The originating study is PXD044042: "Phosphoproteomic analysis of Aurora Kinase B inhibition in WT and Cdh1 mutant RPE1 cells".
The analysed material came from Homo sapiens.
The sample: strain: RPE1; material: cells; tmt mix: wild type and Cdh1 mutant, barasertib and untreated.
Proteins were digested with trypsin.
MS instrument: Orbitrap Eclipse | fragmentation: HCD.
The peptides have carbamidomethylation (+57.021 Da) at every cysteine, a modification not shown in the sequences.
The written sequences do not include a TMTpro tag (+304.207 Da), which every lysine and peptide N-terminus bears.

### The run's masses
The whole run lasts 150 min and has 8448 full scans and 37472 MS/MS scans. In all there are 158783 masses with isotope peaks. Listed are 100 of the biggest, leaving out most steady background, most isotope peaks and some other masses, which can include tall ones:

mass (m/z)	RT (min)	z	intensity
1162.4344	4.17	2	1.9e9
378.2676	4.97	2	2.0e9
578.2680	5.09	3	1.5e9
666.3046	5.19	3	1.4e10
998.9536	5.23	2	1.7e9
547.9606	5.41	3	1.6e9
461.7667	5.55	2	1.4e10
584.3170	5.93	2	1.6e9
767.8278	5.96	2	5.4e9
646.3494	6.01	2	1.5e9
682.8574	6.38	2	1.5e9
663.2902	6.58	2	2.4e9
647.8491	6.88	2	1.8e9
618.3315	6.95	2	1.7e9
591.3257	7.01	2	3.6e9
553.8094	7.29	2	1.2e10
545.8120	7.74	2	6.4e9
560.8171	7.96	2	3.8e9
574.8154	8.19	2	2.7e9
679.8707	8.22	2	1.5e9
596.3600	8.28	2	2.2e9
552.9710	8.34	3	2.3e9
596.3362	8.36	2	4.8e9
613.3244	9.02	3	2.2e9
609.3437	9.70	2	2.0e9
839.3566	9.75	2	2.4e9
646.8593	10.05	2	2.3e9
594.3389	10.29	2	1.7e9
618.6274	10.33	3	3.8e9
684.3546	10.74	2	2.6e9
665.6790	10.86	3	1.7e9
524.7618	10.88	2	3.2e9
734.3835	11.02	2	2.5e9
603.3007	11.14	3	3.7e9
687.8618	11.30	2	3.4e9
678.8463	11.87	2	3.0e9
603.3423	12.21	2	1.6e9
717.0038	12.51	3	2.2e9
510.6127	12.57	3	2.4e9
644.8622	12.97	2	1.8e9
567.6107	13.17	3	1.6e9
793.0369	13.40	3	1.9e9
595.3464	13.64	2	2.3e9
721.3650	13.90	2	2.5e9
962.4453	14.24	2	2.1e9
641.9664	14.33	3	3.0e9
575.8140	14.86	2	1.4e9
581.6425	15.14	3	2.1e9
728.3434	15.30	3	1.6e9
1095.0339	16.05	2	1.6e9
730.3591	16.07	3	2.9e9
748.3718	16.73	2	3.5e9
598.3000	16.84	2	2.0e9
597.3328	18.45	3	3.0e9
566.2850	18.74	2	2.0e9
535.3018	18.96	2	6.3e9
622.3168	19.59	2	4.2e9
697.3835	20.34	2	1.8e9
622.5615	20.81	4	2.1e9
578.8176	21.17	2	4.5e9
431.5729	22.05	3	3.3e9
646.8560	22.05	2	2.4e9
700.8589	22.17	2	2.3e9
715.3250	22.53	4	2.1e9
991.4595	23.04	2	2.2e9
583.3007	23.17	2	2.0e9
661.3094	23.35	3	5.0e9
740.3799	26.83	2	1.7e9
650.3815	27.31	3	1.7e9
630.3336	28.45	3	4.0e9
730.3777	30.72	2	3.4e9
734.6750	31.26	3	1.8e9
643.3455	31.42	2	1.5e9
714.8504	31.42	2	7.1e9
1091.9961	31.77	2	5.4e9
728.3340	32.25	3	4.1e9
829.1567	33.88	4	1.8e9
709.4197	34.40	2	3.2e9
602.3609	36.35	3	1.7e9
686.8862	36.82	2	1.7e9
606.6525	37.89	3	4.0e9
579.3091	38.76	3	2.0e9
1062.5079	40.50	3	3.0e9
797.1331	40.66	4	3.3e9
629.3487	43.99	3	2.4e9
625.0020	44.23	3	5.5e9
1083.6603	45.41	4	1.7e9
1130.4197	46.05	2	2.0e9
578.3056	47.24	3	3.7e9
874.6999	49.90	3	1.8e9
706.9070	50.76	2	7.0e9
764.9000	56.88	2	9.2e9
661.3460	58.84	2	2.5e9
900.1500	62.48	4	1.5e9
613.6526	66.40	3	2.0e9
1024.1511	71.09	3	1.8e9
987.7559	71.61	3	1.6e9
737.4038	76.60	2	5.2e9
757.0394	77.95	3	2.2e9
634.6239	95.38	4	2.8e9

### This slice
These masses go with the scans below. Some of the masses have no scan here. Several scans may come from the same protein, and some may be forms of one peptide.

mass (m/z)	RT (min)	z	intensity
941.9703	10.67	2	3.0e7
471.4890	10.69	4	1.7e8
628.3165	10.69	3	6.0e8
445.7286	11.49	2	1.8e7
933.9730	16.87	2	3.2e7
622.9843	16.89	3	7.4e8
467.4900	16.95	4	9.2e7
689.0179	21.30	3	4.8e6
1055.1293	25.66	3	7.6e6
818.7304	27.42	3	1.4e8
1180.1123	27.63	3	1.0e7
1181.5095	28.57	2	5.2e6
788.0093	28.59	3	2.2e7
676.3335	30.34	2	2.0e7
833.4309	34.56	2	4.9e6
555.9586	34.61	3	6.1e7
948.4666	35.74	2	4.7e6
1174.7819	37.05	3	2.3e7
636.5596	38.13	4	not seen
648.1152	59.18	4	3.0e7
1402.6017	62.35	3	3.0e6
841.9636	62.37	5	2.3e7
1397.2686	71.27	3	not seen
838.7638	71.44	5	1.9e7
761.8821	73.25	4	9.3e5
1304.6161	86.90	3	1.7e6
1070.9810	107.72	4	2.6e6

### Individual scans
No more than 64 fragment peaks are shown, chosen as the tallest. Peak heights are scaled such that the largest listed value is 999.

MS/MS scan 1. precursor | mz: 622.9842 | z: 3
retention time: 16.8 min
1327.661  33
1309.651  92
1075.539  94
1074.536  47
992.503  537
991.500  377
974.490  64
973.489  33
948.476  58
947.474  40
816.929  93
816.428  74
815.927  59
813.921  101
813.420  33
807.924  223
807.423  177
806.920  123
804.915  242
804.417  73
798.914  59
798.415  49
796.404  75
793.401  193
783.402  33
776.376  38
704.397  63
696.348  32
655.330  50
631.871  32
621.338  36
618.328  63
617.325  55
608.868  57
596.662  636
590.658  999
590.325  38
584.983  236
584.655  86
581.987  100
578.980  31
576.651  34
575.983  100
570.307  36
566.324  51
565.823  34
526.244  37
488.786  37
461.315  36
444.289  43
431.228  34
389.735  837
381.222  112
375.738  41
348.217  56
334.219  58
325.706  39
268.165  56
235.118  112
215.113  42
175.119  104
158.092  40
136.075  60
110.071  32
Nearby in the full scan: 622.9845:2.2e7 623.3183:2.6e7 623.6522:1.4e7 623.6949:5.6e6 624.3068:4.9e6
Interpretation: RPHT[+79.9663]PTPGIYMGR (0.99)
From: Transformer-2 protein homolog beta (TRA2B, P62995)
Peaks accounted for:
389.735 b4-98^2
991.500 y9
793.401 y7
175.119 y1
136.075 imm Y
348.217 b3^2
268.165 internal PGI
1074.536 b6
215.113 y2-17
158.092 y1-17
776.376 y7-17
590.325 prec-98^3
488.786 b6-98^2
526.244 y4
461.315 b1
565.823 b8-98^2
431.228 internal PGIY
973.489 b5
696.348 y6
110.071 imm H

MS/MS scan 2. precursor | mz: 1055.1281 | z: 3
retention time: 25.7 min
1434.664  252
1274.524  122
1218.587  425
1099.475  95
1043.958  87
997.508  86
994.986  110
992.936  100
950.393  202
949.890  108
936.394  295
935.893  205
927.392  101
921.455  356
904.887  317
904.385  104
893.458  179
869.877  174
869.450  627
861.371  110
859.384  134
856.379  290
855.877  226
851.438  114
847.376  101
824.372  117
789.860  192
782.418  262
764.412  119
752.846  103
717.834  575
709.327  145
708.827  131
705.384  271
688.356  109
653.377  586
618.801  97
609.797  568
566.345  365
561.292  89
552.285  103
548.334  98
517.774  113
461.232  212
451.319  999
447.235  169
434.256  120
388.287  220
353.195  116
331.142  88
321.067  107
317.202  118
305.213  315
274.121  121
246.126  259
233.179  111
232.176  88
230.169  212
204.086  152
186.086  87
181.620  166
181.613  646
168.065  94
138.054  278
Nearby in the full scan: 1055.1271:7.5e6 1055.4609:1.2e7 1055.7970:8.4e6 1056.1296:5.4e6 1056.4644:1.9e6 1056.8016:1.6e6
Interpretation: ERDSELS[+79.9663]DTDSGCCLGQSESDK (0.95)
From: E3 ubiquitin-protein ligase UHRF1 (UHRF1, Q96T88)
Peaks accounted for:
451.319 y1
869.450 y5
653.377 y3
717.834 b10-98^2
609.797 b8-98^2
1218.587 b8-98
566.345 y2
921.455 b5
305.213 intact tag
705.384 b3
782.418 y4
246.126 internal CL-28
1434.664 b10-98
461.232 b5^2
950.393 b14-98^2 M+1
789.860 b12-98^2
893.458 a5
869.877 b13-98^2
274.121 internal CL
434.256 b1
764.412 y4-18
353.195 b3^2
851.438 y5-18
517.774 b6^2
688.356 b3-17
949.890 b14-98^2
321.067 internal CC
552.285 b7-98^2
548.334 y2-18
331.142 internal CLG
186.086 internal GQ
997.508 y6

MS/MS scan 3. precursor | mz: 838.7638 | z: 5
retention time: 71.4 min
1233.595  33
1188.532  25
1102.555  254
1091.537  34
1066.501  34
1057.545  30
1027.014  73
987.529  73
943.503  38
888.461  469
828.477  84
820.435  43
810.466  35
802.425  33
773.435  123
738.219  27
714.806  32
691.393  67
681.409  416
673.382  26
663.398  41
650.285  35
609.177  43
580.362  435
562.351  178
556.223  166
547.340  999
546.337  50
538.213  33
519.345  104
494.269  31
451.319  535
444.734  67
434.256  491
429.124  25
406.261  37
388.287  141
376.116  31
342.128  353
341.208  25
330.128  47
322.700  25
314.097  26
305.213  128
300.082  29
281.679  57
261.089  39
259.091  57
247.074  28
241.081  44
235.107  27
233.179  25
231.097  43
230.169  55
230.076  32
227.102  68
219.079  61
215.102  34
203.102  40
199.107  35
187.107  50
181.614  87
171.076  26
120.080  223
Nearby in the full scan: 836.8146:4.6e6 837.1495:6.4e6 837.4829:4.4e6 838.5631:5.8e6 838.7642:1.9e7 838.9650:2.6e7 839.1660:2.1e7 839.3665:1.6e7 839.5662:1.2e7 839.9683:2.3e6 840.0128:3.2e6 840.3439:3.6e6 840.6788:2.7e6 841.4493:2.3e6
Interpretation: EIPEDVDMEEEKES[+79.9663]EDS[+79.9663]DEENDFTEK (0.99)
From: WD repeat-containing protein 75 (WDR75, Q8IWA0)
Peaks accounted for:
547.340 b2
451.319 y1
434.256 b1
888.461 b5
580.362 y2
681.409 y3
342.128 internal PED
1102.555 b7
120.080 imm F
562.351 y2-18
556.223 internal PEDVD
305.213 intact tag
773.435 b4
519.345 a2
828.477 y4
1027.014 b12^2
987.529 b6
227.102 internal PE
691.393 internal EEK
219.079 internal DM-28
281.679 y2-18^2
259.091 internal EE
187.107 internal DV-28
330.128 internal DVD
241.081 internal EE-18
820.435 internal EEEK
231.097 internal TE
663.398 y3-18
203.102 internal TE-28
261.089 internal ME
943.503 y5
406.261 a1
810.466 y4-18
199.107 internal PE-28
215.102 internal DV
1091.537 b13^2
1233.595 b8
230.076 internal ND
376.116 internal DME
1057.545 y6
247.074 internal DM
673.382 internal EEK-18
341.208 y3^2

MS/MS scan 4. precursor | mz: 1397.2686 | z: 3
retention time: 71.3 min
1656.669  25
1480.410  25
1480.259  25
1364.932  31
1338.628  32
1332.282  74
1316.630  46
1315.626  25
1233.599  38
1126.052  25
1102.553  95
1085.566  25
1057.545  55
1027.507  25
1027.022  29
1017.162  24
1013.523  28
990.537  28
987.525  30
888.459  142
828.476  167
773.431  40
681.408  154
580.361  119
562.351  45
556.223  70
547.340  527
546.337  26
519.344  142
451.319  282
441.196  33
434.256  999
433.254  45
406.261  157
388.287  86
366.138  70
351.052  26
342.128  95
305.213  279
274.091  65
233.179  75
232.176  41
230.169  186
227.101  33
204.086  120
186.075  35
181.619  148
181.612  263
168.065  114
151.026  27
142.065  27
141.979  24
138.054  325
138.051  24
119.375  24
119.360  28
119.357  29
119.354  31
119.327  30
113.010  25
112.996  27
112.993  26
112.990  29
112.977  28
Same neutral mass as scan 3, in a different charge state and at about the same time. Recurring here: that scan's b7, b8, b12^2, y1, y2, y3, y4 and y6.
Interpretation: EIPEDVDMEEEKES[+79.9663]EDS[+79.9663]DEENDFTEK (0.99)
From: WD repeat-containing protein 75 (WDR75, Q8IWA0)
Peaks accounted for:
434.256 b1
547.340 b2
451.319 y1
305.213 intact tag
828.476 y4
406.261 a1
681.408 y3
519.344 a2
888.459 b5
580.361 y2
1102.553 b7
342.128 internal PED
556.223 internal PEDVD
1057.545 y6
562.351 y2-18
773.431 b4
1233.599 b8
227.101 internal PE
441.196 internal PEDV
987.525 b6
1027.022 b12^2
1315.626 y8
1126.052 b14-98^2

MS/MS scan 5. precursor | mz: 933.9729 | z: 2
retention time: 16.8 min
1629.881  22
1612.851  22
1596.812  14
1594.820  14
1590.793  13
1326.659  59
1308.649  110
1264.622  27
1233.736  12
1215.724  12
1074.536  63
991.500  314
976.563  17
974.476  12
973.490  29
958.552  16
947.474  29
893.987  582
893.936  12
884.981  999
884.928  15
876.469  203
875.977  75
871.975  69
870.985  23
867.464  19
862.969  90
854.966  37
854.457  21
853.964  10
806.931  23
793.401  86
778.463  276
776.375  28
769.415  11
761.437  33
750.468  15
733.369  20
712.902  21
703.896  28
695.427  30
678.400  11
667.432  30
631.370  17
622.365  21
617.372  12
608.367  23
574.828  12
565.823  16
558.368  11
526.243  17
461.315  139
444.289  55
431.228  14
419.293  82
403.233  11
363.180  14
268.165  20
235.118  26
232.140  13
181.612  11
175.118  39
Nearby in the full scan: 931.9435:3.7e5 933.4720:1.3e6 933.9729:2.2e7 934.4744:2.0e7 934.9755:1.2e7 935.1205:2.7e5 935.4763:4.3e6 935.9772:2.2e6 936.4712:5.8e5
Same neutral mass as scan 1, at another charge and at about the same time. Recurring here: that scan's b1, b5, b6, y1, y4, y7 and y9.
Interpretation: RPHT[+79.9663]PTPGIYMGR (0.99)
From: Transformer-2 protein homolog beta (TRA2B, P62995)
Peaks accounted for:
884.981 prec-98^2
991.500 y9
778.463 b4-98
461.315 b1
1308.649 y12-98
793.401 y7
1074.536 b6
175.118 y1
695.427 b3
667.432 a3
973.490 b5
703.896 b10-98^2
776.375 y7-17
235.118 internal PH
622.365 b9-98^2
268.165 internal PGI
976.563 b6-98
526.243 y4
565.823 b8-98^2
363.180 y3
431.228 internal PGIY
232.140 y2
974.476 y9-17
558.368 b2
678.400 b3-17
769.415 b11-98^2

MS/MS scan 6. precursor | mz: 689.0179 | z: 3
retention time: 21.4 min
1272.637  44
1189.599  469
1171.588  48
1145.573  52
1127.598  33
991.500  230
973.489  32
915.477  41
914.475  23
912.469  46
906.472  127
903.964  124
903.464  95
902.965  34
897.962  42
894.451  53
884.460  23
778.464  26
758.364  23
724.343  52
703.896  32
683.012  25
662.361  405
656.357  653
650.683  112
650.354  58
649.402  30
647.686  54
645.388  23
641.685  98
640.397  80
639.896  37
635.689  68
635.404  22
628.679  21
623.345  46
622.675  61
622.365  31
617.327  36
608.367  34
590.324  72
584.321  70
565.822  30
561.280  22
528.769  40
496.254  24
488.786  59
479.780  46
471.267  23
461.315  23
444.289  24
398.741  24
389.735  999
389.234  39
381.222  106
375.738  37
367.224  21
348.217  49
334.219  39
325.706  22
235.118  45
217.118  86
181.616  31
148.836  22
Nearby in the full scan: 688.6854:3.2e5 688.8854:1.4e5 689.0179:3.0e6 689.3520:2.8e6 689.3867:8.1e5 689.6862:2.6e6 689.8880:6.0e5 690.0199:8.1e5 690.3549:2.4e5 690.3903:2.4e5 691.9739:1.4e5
Relative to scan 5, the neutral mass is about 198.10 Da heavier. Recurring here: scan 5's b1 and b5. Shifted by that mass: scan 5's y3 to 561.280 (y5 here), y4 to 724.343 (y6 here), y7 to 991.500 (y9 here), y9 to 1189.599 (y11 here).
Interpretation: RPHT[+79.9663]PTPGIYMGRPT (0.98)
From: Transformer-2 protein homolog beta (TRA2B, P62995)
Peaks accounted for:
389.735 b4-98^2
656.357 prec-98^3
1189.599 y11
991.500 y9
217.118 y2
488.786 b6-98^2
894.451 y8
724.343 y6
348.217 b3^2
1171.588 b7
235.118 internal PH
1272.637 y12-98
528.769 b6-18^2
973.489 b5
703.896 b10-98^2
622.365 b9-98^2
565.822 b8-98^2
778.464 b4-98
683.012 prec-18^3
496.254 y9^2
461.315 b1
561.280 y5

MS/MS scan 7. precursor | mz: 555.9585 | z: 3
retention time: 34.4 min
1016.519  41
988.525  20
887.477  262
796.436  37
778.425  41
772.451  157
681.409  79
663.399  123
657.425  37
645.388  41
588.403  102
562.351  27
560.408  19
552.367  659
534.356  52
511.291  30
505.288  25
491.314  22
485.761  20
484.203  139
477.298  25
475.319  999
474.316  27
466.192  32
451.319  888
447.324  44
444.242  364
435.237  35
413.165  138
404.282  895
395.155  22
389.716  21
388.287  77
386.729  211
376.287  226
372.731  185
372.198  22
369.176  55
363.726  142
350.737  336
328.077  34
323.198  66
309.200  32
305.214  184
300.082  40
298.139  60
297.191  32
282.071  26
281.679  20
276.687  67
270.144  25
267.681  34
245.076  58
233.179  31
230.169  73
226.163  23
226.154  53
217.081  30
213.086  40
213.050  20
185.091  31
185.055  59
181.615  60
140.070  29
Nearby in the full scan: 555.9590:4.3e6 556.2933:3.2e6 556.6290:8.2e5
Interpretation: VALS[+79.9663]DDETK (0.99)
From: DNA polymerase delta subunit 3 (POLD3, Q15054)
Peaks accounted for:
475.319 b2
404.282 b1
451.319 y1
552.367 y2
887.477 b6-98
376.287 a1
305.214 intact tag
772.451 b5-98
663.399 y3-18
588.403 b3
681.409 y3
276.687 y2^2
245.076 internal DE
534.356 y2-18
447.324 a2
778.425 y4-18
1016.519 b7-98
657.425 b4-98
796.436 y4
267.681 y2-18^2
217.081 internal DE-28
226.163 y1^2
389.716 y4-18^2
560.408 a3

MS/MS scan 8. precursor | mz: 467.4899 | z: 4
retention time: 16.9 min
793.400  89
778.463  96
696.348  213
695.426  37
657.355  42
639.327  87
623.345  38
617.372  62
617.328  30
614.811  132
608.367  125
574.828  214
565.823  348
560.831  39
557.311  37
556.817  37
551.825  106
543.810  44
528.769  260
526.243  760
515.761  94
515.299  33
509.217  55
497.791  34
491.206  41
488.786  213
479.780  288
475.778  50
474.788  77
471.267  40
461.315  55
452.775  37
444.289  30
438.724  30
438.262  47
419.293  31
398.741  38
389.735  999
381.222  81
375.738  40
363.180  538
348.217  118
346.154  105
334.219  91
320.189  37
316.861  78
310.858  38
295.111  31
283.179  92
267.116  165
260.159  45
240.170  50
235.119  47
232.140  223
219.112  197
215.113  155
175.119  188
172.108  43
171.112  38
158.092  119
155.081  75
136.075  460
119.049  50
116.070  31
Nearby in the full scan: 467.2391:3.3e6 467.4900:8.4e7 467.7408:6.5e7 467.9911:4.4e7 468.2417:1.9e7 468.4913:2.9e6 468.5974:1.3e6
The same neutral mass as scan 1, at another charge and at about the same time. Shared peaks include scan 1's b1, b3^2, y1, y4, y6 and y7.
Interpretation: RPHT[+79.9663]PTPGIYMGR (0.99)
From: Transformer-2 protein homolog beta (TRA2B, P62995)
Peaks accounted for:
389.735 b4-98^2
526.243 y4
363.180 y3
136.075 imm Y
565.823 b8-98^2
528.769 b6-18^2
232.140 y2
696.348 y6
488.786 b6-98^2
175.119 y1
267.116 internal YM-28
215.113 y2-17
614.811 b8^2
158.092 y1-17
348.217 b3^2
346.154 y3-17
778.463 b4-98
793.400 y7
639.327 y5
155.081 internal PG
461.315 b1
509.217 y4-17
438.262 b5-98^2
235.119 internal PH
171.112 internal GI
695.426 b3
295.111 internal YM
438.724 b4^2

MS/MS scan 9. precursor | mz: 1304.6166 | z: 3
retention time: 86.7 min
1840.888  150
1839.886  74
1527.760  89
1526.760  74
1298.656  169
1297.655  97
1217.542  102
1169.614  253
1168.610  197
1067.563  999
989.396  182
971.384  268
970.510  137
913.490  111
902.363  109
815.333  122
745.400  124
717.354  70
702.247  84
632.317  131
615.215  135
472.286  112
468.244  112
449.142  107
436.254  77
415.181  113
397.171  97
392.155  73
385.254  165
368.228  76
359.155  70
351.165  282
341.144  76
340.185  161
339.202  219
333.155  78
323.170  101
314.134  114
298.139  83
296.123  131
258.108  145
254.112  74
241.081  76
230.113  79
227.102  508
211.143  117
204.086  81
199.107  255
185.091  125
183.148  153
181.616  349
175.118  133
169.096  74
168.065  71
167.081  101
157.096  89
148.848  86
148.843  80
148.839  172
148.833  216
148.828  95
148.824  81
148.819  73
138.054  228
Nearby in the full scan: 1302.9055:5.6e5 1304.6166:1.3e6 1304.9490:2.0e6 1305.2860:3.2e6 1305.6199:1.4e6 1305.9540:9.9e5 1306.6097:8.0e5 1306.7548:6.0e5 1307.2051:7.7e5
Interpretation: none found

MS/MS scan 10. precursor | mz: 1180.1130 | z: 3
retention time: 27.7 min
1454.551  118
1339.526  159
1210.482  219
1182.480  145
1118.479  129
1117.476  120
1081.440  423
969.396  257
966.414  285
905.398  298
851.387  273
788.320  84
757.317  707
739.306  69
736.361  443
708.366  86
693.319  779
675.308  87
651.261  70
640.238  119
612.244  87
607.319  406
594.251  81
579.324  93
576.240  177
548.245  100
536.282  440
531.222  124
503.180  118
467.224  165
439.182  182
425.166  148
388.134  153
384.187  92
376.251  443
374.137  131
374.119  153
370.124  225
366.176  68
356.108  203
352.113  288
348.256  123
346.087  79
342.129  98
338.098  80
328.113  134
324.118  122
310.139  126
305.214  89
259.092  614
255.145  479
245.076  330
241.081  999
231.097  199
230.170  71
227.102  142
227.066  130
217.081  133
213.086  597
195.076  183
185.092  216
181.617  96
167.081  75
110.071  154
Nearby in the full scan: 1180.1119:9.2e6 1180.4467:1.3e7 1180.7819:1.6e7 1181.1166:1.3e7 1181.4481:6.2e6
Interpretation: ACAEDDDEEDEEEEEEEPDPDPEM[+15.9949]EHV (0.99)
From: Methyl-CpG-binding domain protein 3 (MBD3, O95983)
Peaks accounted for:
693.319 y6-64
757.317 y6
255.145 y2
736.361 b4
376.251 b1
536.282 b2
1081.440 b7
607.319 b3
905.398 y8-64
966.414 b6
851.387 b5
969.396 y8
370.124 internal EEE-18
1210.482 b8
356.108 internal DEE-18
439.182 internal EPDP
467.224 y4-64
1339.526 b9
110.071 imm H
374.119 internal DEE
388.134 internal EEE
425.166 internal PDPD
328.113 internal DPD
374.137 internal PEM[+15.9949]
1118.479 y10-64 M+1
310.139 internal PDP
531.222 y4
348.256 a1
324.118 internal EPD-18
1117.476 y10-64
640.238 internal PEM[+15.9949]EH
1454.551 b10
503.180 internal PEM[+15.9949]E
342.129 internal EPD
579.324 a3
384.187 y3
305.214 intact tag
708.366 a4
346.087 internal DDD
651.261 internal PDPDPE
739.306 y6-18
366.176 y3-18

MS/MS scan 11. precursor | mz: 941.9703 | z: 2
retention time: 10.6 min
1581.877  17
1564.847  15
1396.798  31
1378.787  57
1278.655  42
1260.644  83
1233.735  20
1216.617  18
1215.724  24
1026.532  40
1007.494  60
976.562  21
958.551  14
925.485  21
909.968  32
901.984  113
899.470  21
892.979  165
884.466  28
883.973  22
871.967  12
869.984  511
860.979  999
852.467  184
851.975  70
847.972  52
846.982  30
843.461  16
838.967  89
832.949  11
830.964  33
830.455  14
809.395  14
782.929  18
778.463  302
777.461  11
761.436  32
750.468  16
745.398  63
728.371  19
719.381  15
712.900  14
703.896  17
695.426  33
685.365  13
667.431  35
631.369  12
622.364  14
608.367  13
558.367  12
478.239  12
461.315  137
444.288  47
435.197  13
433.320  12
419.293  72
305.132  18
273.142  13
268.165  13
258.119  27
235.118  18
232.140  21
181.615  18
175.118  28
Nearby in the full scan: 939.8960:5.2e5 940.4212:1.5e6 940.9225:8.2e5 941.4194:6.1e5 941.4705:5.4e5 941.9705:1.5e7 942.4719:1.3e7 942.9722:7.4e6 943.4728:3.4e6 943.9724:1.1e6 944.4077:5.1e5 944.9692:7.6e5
Relative to scan 5, this peptide measures about 15.99 Da heavier. Shared peaks include scan 5's b1, b2, b3, y1 and y2. Shifted by that mass: scan 5's y7 to 809.395, y9 to 1007.494.
Interpretation: RPHT[+79.9663]PTPGIYM[+15.9949]GR (0.99)
From: Transformer-2 protein homolog beta (TRA2B, P62995)
Peaks accounted for:
778.463 b4-98
892.979 prec-98^2
461.315 b1
745.398 y7-64
1007.494 y9
667.431 a3
695.426 b3
909.968 prec-64^2
175.118 y1
976.562 b6-98
232.140 y2
703.896 b10-98^2
809.395 y7
622.364 b9-98^2
268.165 internal PGI
558.367 b2
478.239 y4-64
433.320 a1

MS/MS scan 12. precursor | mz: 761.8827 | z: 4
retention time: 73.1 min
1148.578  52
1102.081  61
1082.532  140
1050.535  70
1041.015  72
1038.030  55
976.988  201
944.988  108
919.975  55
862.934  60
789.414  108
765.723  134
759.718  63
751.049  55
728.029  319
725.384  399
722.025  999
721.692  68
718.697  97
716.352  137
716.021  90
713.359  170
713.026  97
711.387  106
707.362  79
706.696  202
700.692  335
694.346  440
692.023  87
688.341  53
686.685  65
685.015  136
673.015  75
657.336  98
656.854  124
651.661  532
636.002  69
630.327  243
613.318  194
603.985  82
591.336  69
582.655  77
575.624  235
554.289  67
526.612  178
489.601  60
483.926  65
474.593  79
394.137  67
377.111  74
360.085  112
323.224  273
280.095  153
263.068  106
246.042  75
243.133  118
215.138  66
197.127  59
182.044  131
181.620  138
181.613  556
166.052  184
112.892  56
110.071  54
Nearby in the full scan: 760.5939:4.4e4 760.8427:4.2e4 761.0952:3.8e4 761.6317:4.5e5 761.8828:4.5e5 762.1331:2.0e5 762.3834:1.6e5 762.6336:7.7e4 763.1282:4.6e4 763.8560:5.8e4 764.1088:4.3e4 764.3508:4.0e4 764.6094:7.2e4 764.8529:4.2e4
Interpretation: no reliable match

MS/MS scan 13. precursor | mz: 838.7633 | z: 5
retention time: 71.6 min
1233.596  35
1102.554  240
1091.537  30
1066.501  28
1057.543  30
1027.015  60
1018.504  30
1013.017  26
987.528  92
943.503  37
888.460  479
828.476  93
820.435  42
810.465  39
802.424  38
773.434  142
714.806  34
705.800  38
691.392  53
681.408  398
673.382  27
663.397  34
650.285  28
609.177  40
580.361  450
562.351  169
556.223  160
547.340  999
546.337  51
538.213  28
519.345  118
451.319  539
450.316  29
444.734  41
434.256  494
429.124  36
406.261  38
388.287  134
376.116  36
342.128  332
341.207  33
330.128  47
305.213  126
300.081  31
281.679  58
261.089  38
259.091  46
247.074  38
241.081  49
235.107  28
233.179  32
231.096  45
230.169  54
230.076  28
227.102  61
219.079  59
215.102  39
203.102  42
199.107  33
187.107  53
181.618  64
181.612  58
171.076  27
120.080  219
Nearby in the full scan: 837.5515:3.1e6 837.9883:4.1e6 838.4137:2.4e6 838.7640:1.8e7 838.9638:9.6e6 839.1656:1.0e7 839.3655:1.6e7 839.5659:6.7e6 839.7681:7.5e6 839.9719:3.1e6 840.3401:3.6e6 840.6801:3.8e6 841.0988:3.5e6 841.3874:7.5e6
The same precursor as scan 3 and at about the same time. Shared peaks include that scan's b13^2, y1, y2, y3, y3^2, y4, y5 and y6.
Interpretation: EIPEDVDMEEEKES[+79.9663]EDS[+79.9663]DEENDFTEK (0.99)
From: WD repeat-containing protein 75 (WDR75, Q8IWA0)
Peaks accounted for:
547.340 b2
451.319 y1
434.256 b1
888.460 b5
580.361 y2
681.408 y3
342.128 internal PED
1102.554 b7
120.080 imm F
562.351 y2-18
556.223 internal PEDVD
773.434 b4
305.213 intact tag
519.345 a2
828.476 y4
987.528 b6
227.102 internal PE
1027.015 b12^2
219.079 internal DM-28
281.679 y2-18^2
187.107 internal DV-28
691.392 internal EEK
241.081 internal EE-18
330.128 internal DVD
259.091 internal EE
231.096 internal TE
820.435 internal EEEK
203.102 internal TE-28
215.102 internal DV
810.465 y4-18
261.089 internal ME
406.261 a1
247.074 internal DM
943.503 y5
376.116 internal DME
1233.596 b8
663.397 y3-18
199.107 internal PE-28
341.207 y3^2
1057.543 y6
1091.537 b13^2
1018.504 b12-17^2
230.076 internal ND
673.382 internal EEK-18

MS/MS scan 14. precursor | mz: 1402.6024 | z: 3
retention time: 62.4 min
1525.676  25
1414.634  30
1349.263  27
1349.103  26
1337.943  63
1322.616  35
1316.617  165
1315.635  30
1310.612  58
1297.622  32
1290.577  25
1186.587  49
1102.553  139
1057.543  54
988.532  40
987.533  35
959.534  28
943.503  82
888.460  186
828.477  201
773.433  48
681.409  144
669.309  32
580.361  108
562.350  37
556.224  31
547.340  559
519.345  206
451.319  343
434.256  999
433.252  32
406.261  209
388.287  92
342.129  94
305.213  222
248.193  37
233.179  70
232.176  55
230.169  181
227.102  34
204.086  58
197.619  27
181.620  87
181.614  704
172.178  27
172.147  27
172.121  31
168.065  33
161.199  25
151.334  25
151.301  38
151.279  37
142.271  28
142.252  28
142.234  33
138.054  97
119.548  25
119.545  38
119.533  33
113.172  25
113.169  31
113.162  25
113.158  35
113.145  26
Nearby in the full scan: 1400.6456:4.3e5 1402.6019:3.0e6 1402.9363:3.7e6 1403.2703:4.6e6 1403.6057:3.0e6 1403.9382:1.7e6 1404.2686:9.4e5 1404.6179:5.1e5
Relative to scan 4, the neutral mass is about 16.00 Da heavier. Shared peaks include that scan's b6, b7, y1, y2, y3, y4, y6 and y8.
Interpretation: EIPEDVDM[+15.9949]EEEKES[+79.9663]EDS[+79.9663]DEENDFTEK (0.99)
From: WD repeat-containing protein 75 (WDR75, Q8IWA0)
Peaks accounted for:
434.256 b1
547.340 b2
451.319 y1
305.213 intact tag
406.261 a1
519.345 a2
828.477 y4
888.460 b5
681.409 y3
1102.553 b7
580.361 y2
342.129 internal PED
943.503 y5
1057.543 y6
1186.587 y7
773.433 b4
988.532 b6 M+1
562.350 y2-18
987.533 b6
227.102 internal PE
1297.622 y8-18
556.224 internal PEDVD
1315.635 y8
959.534 a6

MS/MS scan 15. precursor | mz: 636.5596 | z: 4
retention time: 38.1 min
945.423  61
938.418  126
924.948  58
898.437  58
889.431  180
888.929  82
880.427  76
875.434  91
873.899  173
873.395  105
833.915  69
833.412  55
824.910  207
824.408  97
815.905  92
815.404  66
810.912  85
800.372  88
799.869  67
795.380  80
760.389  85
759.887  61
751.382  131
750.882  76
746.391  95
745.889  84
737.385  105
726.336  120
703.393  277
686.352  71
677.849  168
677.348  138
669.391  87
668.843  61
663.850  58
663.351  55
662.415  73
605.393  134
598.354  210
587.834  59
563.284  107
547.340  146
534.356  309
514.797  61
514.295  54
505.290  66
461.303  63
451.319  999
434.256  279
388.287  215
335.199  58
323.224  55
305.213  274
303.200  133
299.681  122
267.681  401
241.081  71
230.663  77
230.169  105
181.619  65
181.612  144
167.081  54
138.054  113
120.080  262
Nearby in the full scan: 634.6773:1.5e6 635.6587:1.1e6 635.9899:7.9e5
Interpretation: EISS[+79.9663]PARPCSFEEAM[+15.9949]K (0.80); else EIS[+79.9663]SPARPCSFEEAM[+15.9949]K (0.20)
Same sequence; the site is what is uncertain.
From: Nuclear factor of activated T-cells 5 (NFAT5, O94916)
Peaks accounted for (first sequence):
451.319 y1
267.681 y2-64^2
534.356 y2-64
434.256 b1
703.393 b4-98
305.213 intact tag
120.080 imm F
598.354 y2
873.899 b12^2 M+1
547.340 b2
605.393 y3-64
303.200 y3-64^2
299.681 y2^2
726.336 b10-18^2
563.284 b7^2
873.395 b12^2
824.408 b12-98^2
800.372 b11-18^2 M+1
669.391 y3
760.389 b11-98^2 M+1
888.929 b13-98^2
686.352 b10-98^2
799.869 b11-18^2
514.797 b7-98^2 M+1
759.887 b11-98^2
335.199 y3^2
514.295 b7-98^2

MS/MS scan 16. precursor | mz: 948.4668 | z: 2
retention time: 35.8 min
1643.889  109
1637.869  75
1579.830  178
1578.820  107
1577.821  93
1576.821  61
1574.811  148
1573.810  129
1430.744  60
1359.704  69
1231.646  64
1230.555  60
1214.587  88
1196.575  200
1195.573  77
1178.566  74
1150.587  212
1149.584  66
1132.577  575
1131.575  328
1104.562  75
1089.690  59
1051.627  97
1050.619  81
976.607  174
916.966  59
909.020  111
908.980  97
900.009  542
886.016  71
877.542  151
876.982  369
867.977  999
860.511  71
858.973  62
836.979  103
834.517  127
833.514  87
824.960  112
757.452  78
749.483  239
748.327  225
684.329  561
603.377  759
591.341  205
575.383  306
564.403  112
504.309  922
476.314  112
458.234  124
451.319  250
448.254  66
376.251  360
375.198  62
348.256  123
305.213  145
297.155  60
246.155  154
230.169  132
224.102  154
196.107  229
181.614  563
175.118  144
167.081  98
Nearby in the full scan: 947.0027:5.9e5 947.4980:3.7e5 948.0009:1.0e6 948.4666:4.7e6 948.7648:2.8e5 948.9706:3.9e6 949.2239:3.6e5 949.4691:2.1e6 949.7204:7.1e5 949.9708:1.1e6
Interpretation: AQVPGPLT[+79.9663]PEM[+15.9949]EAR (0.99)
From: tRNA endonuclease ANKZF1 (ANKZF1, Q9H8Y5)
Peaks accounted for:
504.309 b2
603.377 b3
684.329 y6-64
376.251 b1
1131.575 b8-17
575.383 a3
748.327 y6
246.155 y2
305.213 intact tag
175.118 y1
458.234 y4-64
348.256 a1
476.314 a2
1051.627 b8-98 M+1
1050.619 b8-98
757.452 b5
1195.573 y11-98
375.198 y3

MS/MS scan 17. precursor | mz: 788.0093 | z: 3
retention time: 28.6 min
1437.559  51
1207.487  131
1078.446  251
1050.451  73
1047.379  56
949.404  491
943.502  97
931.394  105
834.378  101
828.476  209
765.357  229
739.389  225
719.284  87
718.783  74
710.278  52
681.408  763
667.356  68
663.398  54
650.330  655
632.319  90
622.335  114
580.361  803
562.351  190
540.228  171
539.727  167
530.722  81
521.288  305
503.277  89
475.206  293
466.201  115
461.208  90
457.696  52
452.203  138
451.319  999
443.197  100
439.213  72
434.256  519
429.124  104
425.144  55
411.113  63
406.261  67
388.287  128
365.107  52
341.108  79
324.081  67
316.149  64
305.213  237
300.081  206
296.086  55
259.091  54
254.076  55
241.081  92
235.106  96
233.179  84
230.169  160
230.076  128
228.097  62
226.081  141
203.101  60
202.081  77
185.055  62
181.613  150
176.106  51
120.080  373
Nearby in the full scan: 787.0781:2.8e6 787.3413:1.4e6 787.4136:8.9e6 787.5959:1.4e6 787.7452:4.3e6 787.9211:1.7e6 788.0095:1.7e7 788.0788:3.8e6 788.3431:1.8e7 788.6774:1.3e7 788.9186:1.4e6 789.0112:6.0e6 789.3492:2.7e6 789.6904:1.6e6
Compared with scan 13, the neutral mass is about 1827.77 Da lighter. Shared peaks include scan 13's b1, y1, y2, y3, y4 and y5.
Interpretation: ESEDS[+79.9663]DEENDFTEK (0.99)
From: WD repeat-containing protein 75 (WDR75, Q8IWA0)
Peaks accounted for:
451.319 y1
580.361 y2
681.408 y3
650.330 b3
434.256 b1
949.404 b6-98
120.080 imm F
521.288 b2
1078.446 b7-98
305.213 intact tag
765.357 b4
828.476 y4
562.351 y2-18
1207.487 b8-98
230.076 internal ND
622.335 a3
834.378 b5-98
943.502 y5
241.081 internal EE-18
632.319 b3-18
503.277 b2-18
202.081 internal ND-28
406.261 a1
1047.379 b6
663.398 y3-18
259.091 internal EE

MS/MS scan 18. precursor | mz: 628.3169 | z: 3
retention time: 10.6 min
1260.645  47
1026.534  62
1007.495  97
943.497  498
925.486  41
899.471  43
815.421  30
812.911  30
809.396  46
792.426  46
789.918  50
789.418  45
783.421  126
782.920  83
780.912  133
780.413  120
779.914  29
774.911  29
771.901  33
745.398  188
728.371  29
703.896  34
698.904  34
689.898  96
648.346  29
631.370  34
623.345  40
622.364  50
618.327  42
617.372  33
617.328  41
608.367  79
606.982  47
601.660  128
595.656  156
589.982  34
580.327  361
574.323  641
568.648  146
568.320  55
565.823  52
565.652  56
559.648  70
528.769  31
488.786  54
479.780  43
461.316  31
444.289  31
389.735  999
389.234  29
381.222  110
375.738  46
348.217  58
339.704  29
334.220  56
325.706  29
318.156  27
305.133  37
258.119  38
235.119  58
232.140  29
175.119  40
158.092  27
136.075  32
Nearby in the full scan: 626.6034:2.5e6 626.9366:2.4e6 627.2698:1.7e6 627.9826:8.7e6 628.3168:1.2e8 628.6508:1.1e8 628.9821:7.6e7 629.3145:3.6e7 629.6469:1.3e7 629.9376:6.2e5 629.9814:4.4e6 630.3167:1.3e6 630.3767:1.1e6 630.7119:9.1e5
Same neutral mass as scan 11, at another charge and at about the same time. Recurring here: that scan's b1, y1, y2, y7 and y9.
Interpretation: RPHT[+79.9663]PTPGIYM[+15.9949]GR (0.99)
From: Transformer-2 protein homolog beta (TRA2B, P62995)
Peaks accounted for:
389.735 b4-98^2
943.497 y9-64
745.398 y7-64
595.656 prec-98^3
1007.495 y9
348.217 b3^2
488.786 b6-98^2
565.823 b8-98^2
622.364 b9-98^2
606.982 prec-64^3
809.396 y7
175.119 y1
703.896 b10-98^2
136.075 imm Y
461.316 b1
528.769 b6-18^2
232.140 y2
339.704 b3-17^2
648.346 y6-64
158.092 y1-17

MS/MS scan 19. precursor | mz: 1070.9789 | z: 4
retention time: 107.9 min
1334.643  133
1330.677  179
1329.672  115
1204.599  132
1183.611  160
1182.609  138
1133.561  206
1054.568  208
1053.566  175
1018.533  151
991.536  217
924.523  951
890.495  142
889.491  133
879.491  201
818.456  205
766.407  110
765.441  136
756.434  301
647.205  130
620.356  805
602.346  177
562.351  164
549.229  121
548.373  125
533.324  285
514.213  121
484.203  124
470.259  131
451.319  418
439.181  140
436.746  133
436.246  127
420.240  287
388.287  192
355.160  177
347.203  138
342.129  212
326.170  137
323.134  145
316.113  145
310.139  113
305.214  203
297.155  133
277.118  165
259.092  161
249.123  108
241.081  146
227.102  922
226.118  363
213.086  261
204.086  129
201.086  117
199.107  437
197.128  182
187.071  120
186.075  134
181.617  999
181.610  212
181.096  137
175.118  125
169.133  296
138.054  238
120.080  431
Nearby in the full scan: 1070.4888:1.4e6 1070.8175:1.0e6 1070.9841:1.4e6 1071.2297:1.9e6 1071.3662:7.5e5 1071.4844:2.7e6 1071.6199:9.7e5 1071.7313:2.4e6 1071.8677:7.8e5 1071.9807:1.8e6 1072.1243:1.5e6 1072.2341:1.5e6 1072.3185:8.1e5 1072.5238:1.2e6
Interpretation: DLSPTAEDAELS[+79.9663]DFEECEETGELFEEPAPQALATR (0.65); else DLSPTAEDAELSDFEECEET[+79.9663]GELFEEPAPQALATR (0.25)
Same sequence; the site is what is uncertain.
From: F-BAR and double SH3 domains protein 1 (FCHSD1, Q86WN1)
Peaks accounted for (first sequence):
924.523 y9
620.356 b3
120.080 imm F
756.434 y7
420.240 b1
533.324 b2
1054.568 y10 M+1
1133.561 b8
818.456 b5
305.214 intact tag
1330.677 y12 M+1
602.346 b3-18
1053.566 y10
1183.611 y11 M+1
1018.533 b7
316.113 internal AED
890.495 b6 M+1
347.203 y3
1182.609 y11
297.155 internal APQ
889.491 b6
1204.599 b9
175.118 y1
514.213 internal PTAED
1329.672 y12

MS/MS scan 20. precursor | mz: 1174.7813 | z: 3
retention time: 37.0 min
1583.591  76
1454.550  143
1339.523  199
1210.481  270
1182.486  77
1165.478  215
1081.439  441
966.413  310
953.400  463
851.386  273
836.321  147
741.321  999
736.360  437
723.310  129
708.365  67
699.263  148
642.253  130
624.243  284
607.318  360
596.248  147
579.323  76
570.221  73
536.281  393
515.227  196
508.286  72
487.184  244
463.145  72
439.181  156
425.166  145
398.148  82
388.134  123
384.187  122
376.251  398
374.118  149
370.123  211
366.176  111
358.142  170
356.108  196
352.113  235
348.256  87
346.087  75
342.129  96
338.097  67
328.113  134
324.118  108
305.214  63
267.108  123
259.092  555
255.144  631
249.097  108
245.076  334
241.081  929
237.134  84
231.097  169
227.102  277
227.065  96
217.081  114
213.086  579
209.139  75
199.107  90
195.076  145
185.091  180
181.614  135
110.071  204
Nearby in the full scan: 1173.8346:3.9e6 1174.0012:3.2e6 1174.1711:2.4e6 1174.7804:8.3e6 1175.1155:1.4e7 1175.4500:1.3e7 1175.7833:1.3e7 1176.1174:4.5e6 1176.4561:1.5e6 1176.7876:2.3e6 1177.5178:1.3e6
Against scan 10, this peptide measures about 16.00 Da lighter. The peaks in common include scan 10's b5, b6, b7, b8, b9, b10, y2 and y3. Shifted by that mass: scan 10's y4 to 515.227, y6 to 741.321, y8 to 953.400.
Interpretation: ACAEDDDEEDEEEEEEEPDPDPEMEHV (0.99)
From: Methyl-CpG-binding domain protein 3 (MBD3, O95983)
Peaks accounted for:
741.321 y6
241.081 internal EE-18
255.144 y2
213.086 internal PD
259.092 internal EE
953.400 y8
1081.439 b7
736.360 b4
376.251 b1
536.281 b2
607.318 b3
245.076 internal ED
966.413 b6
624.243 internal PEMEH
227.102 internal EP
851.386 b5
1210.481 b8
487.184 internal PEME
1165.478 y10
370.123 internal EEE-18
110.071 imm H
1339.523 b9
515.227 y4
356.108 internal DEE-18
185.091 internal PD-28
358.142 internal PEM
231.097 internal EE-28
439.181 internal EPDP
374.118 internal DEE
699.263 internal PDPEME
425.166 internal PDPD
1454.550 b10
328.113 internal DPD
723.310 y6-18
267.108 internal EH
388.134 internal EEE
384.187 y3
217.081 internal ED-28
366.176 y3-18
249.097 internal EH-18
324.118 internal EPD-18
342.129 internal EPD
227.065 internal ED-18
199.107 internal EP-28
348.256 a1
237.134 y2-18
398.148 internal MEH
1182.486 a8
1583.591 b11
579.323 a3
346.087 internal DDD
570.221 internal PDPEM
508.286 a2
708.365 a4
305.214 intact tag

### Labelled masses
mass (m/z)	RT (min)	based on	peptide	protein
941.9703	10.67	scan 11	RPHT[+79.9663]PTPGIYM[+15.9949]GR	TRA2B
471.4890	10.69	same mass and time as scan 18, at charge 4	RPHT[+79.9663]PTPGIYM[+15.9949]GR	TRA2B
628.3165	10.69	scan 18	RPHT[+79.9663]PTPGIYM[+15.9949]GR	TRA2B
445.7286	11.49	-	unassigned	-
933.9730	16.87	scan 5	RPHT[+79.9663]PTPGIYMGR	TRA2B
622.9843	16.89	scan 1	RPHT[+79.9663]PTPGIYMGR	TRA2B
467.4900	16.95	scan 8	RPHT[+79.9663]PTPGIYMGR	TRA2B
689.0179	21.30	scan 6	RPHT[+79.9663]PTPGIYMGRPT	TRA2B
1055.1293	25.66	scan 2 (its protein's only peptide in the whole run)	ERDSELS[+79.9663]DTDSGCCLGQSESDK	UHRF1 (rests on one peptide)
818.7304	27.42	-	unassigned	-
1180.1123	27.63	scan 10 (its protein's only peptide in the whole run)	ACAEDDDEEDEEEEEEEPDPDPEM[+15.9949]EHV	MBD3 (rests on one peptide)
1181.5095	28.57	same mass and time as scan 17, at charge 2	ESEDS[+79.9663]DEENDFTEK	WDR75
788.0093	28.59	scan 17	ESEDS[+79.9663]DEENDFTEK	WDR75
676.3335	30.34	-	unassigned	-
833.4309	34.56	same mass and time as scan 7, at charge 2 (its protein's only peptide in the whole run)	VALS[+79.9663]DDETK	POLD3 (rests on one peptide)
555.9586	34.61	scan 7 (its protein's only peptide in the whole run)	VALS[+79.9663]DDETK	POLD3 (rests on one peptide)
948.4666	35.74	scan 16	AQVPGPLT[+79.9663]PEM[+15.9949]EAR	ANKZF1
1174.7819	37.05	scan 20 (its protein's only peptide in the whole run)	ACAEDDDEEDEEEEEEEPDPDPEMEHV	MBD3 (rests on one peptide)
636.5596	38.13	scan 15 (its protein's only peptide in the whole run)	EISS[+79.9663]PARPCSFEEAM[+15.9949]K (site uncertain)	NFAT5 (rests on one peptide)
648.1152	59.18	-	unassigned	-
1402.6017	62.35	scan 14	EIPEDVDM[+15.9949]EEEKES[+79.9663]EDS[+79.9663]DEENDFTEK	WDR75
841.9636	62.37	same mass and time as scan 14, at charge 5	EIPEDVDM[+15.9949]EEEKES[+79.9663]EDS[+79.9663]DEENDFTEK	WDR75
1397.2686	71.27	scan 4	EIPEDVDMEEEKES[+79.9663]EDS[+79.9663]DEENDFTEK	WDR75
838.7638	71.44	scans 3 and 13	EIPEDVDMEEEKES[+79.9663]EDS[+79.9663]DEENDFTEK	WDR75
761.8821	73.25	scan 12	unassigned	-
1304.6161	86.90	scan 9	unassigned	-
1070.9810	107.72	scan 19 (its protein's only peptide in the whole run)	DLSPTAEDAELS[+79.9663]DFEECEETGELFEEPAPQALATR (site uncertain)	FCHSD1 (rests on one peptide)

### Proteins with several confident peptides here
- Scans 1, 5, 6, 8, 11 and 18: 2 peptides of Transformer-2 protein homolog beta (TRA2B, P62995). These scans cover residues 198-212 of its 288 residues.
- Scans 3, 4, 13, 14 and 17: 2 peptides of WD repeat-containing protein 75 (WDR75, Q8IWA0). These scans cover residues 766-791 of its 830 residues.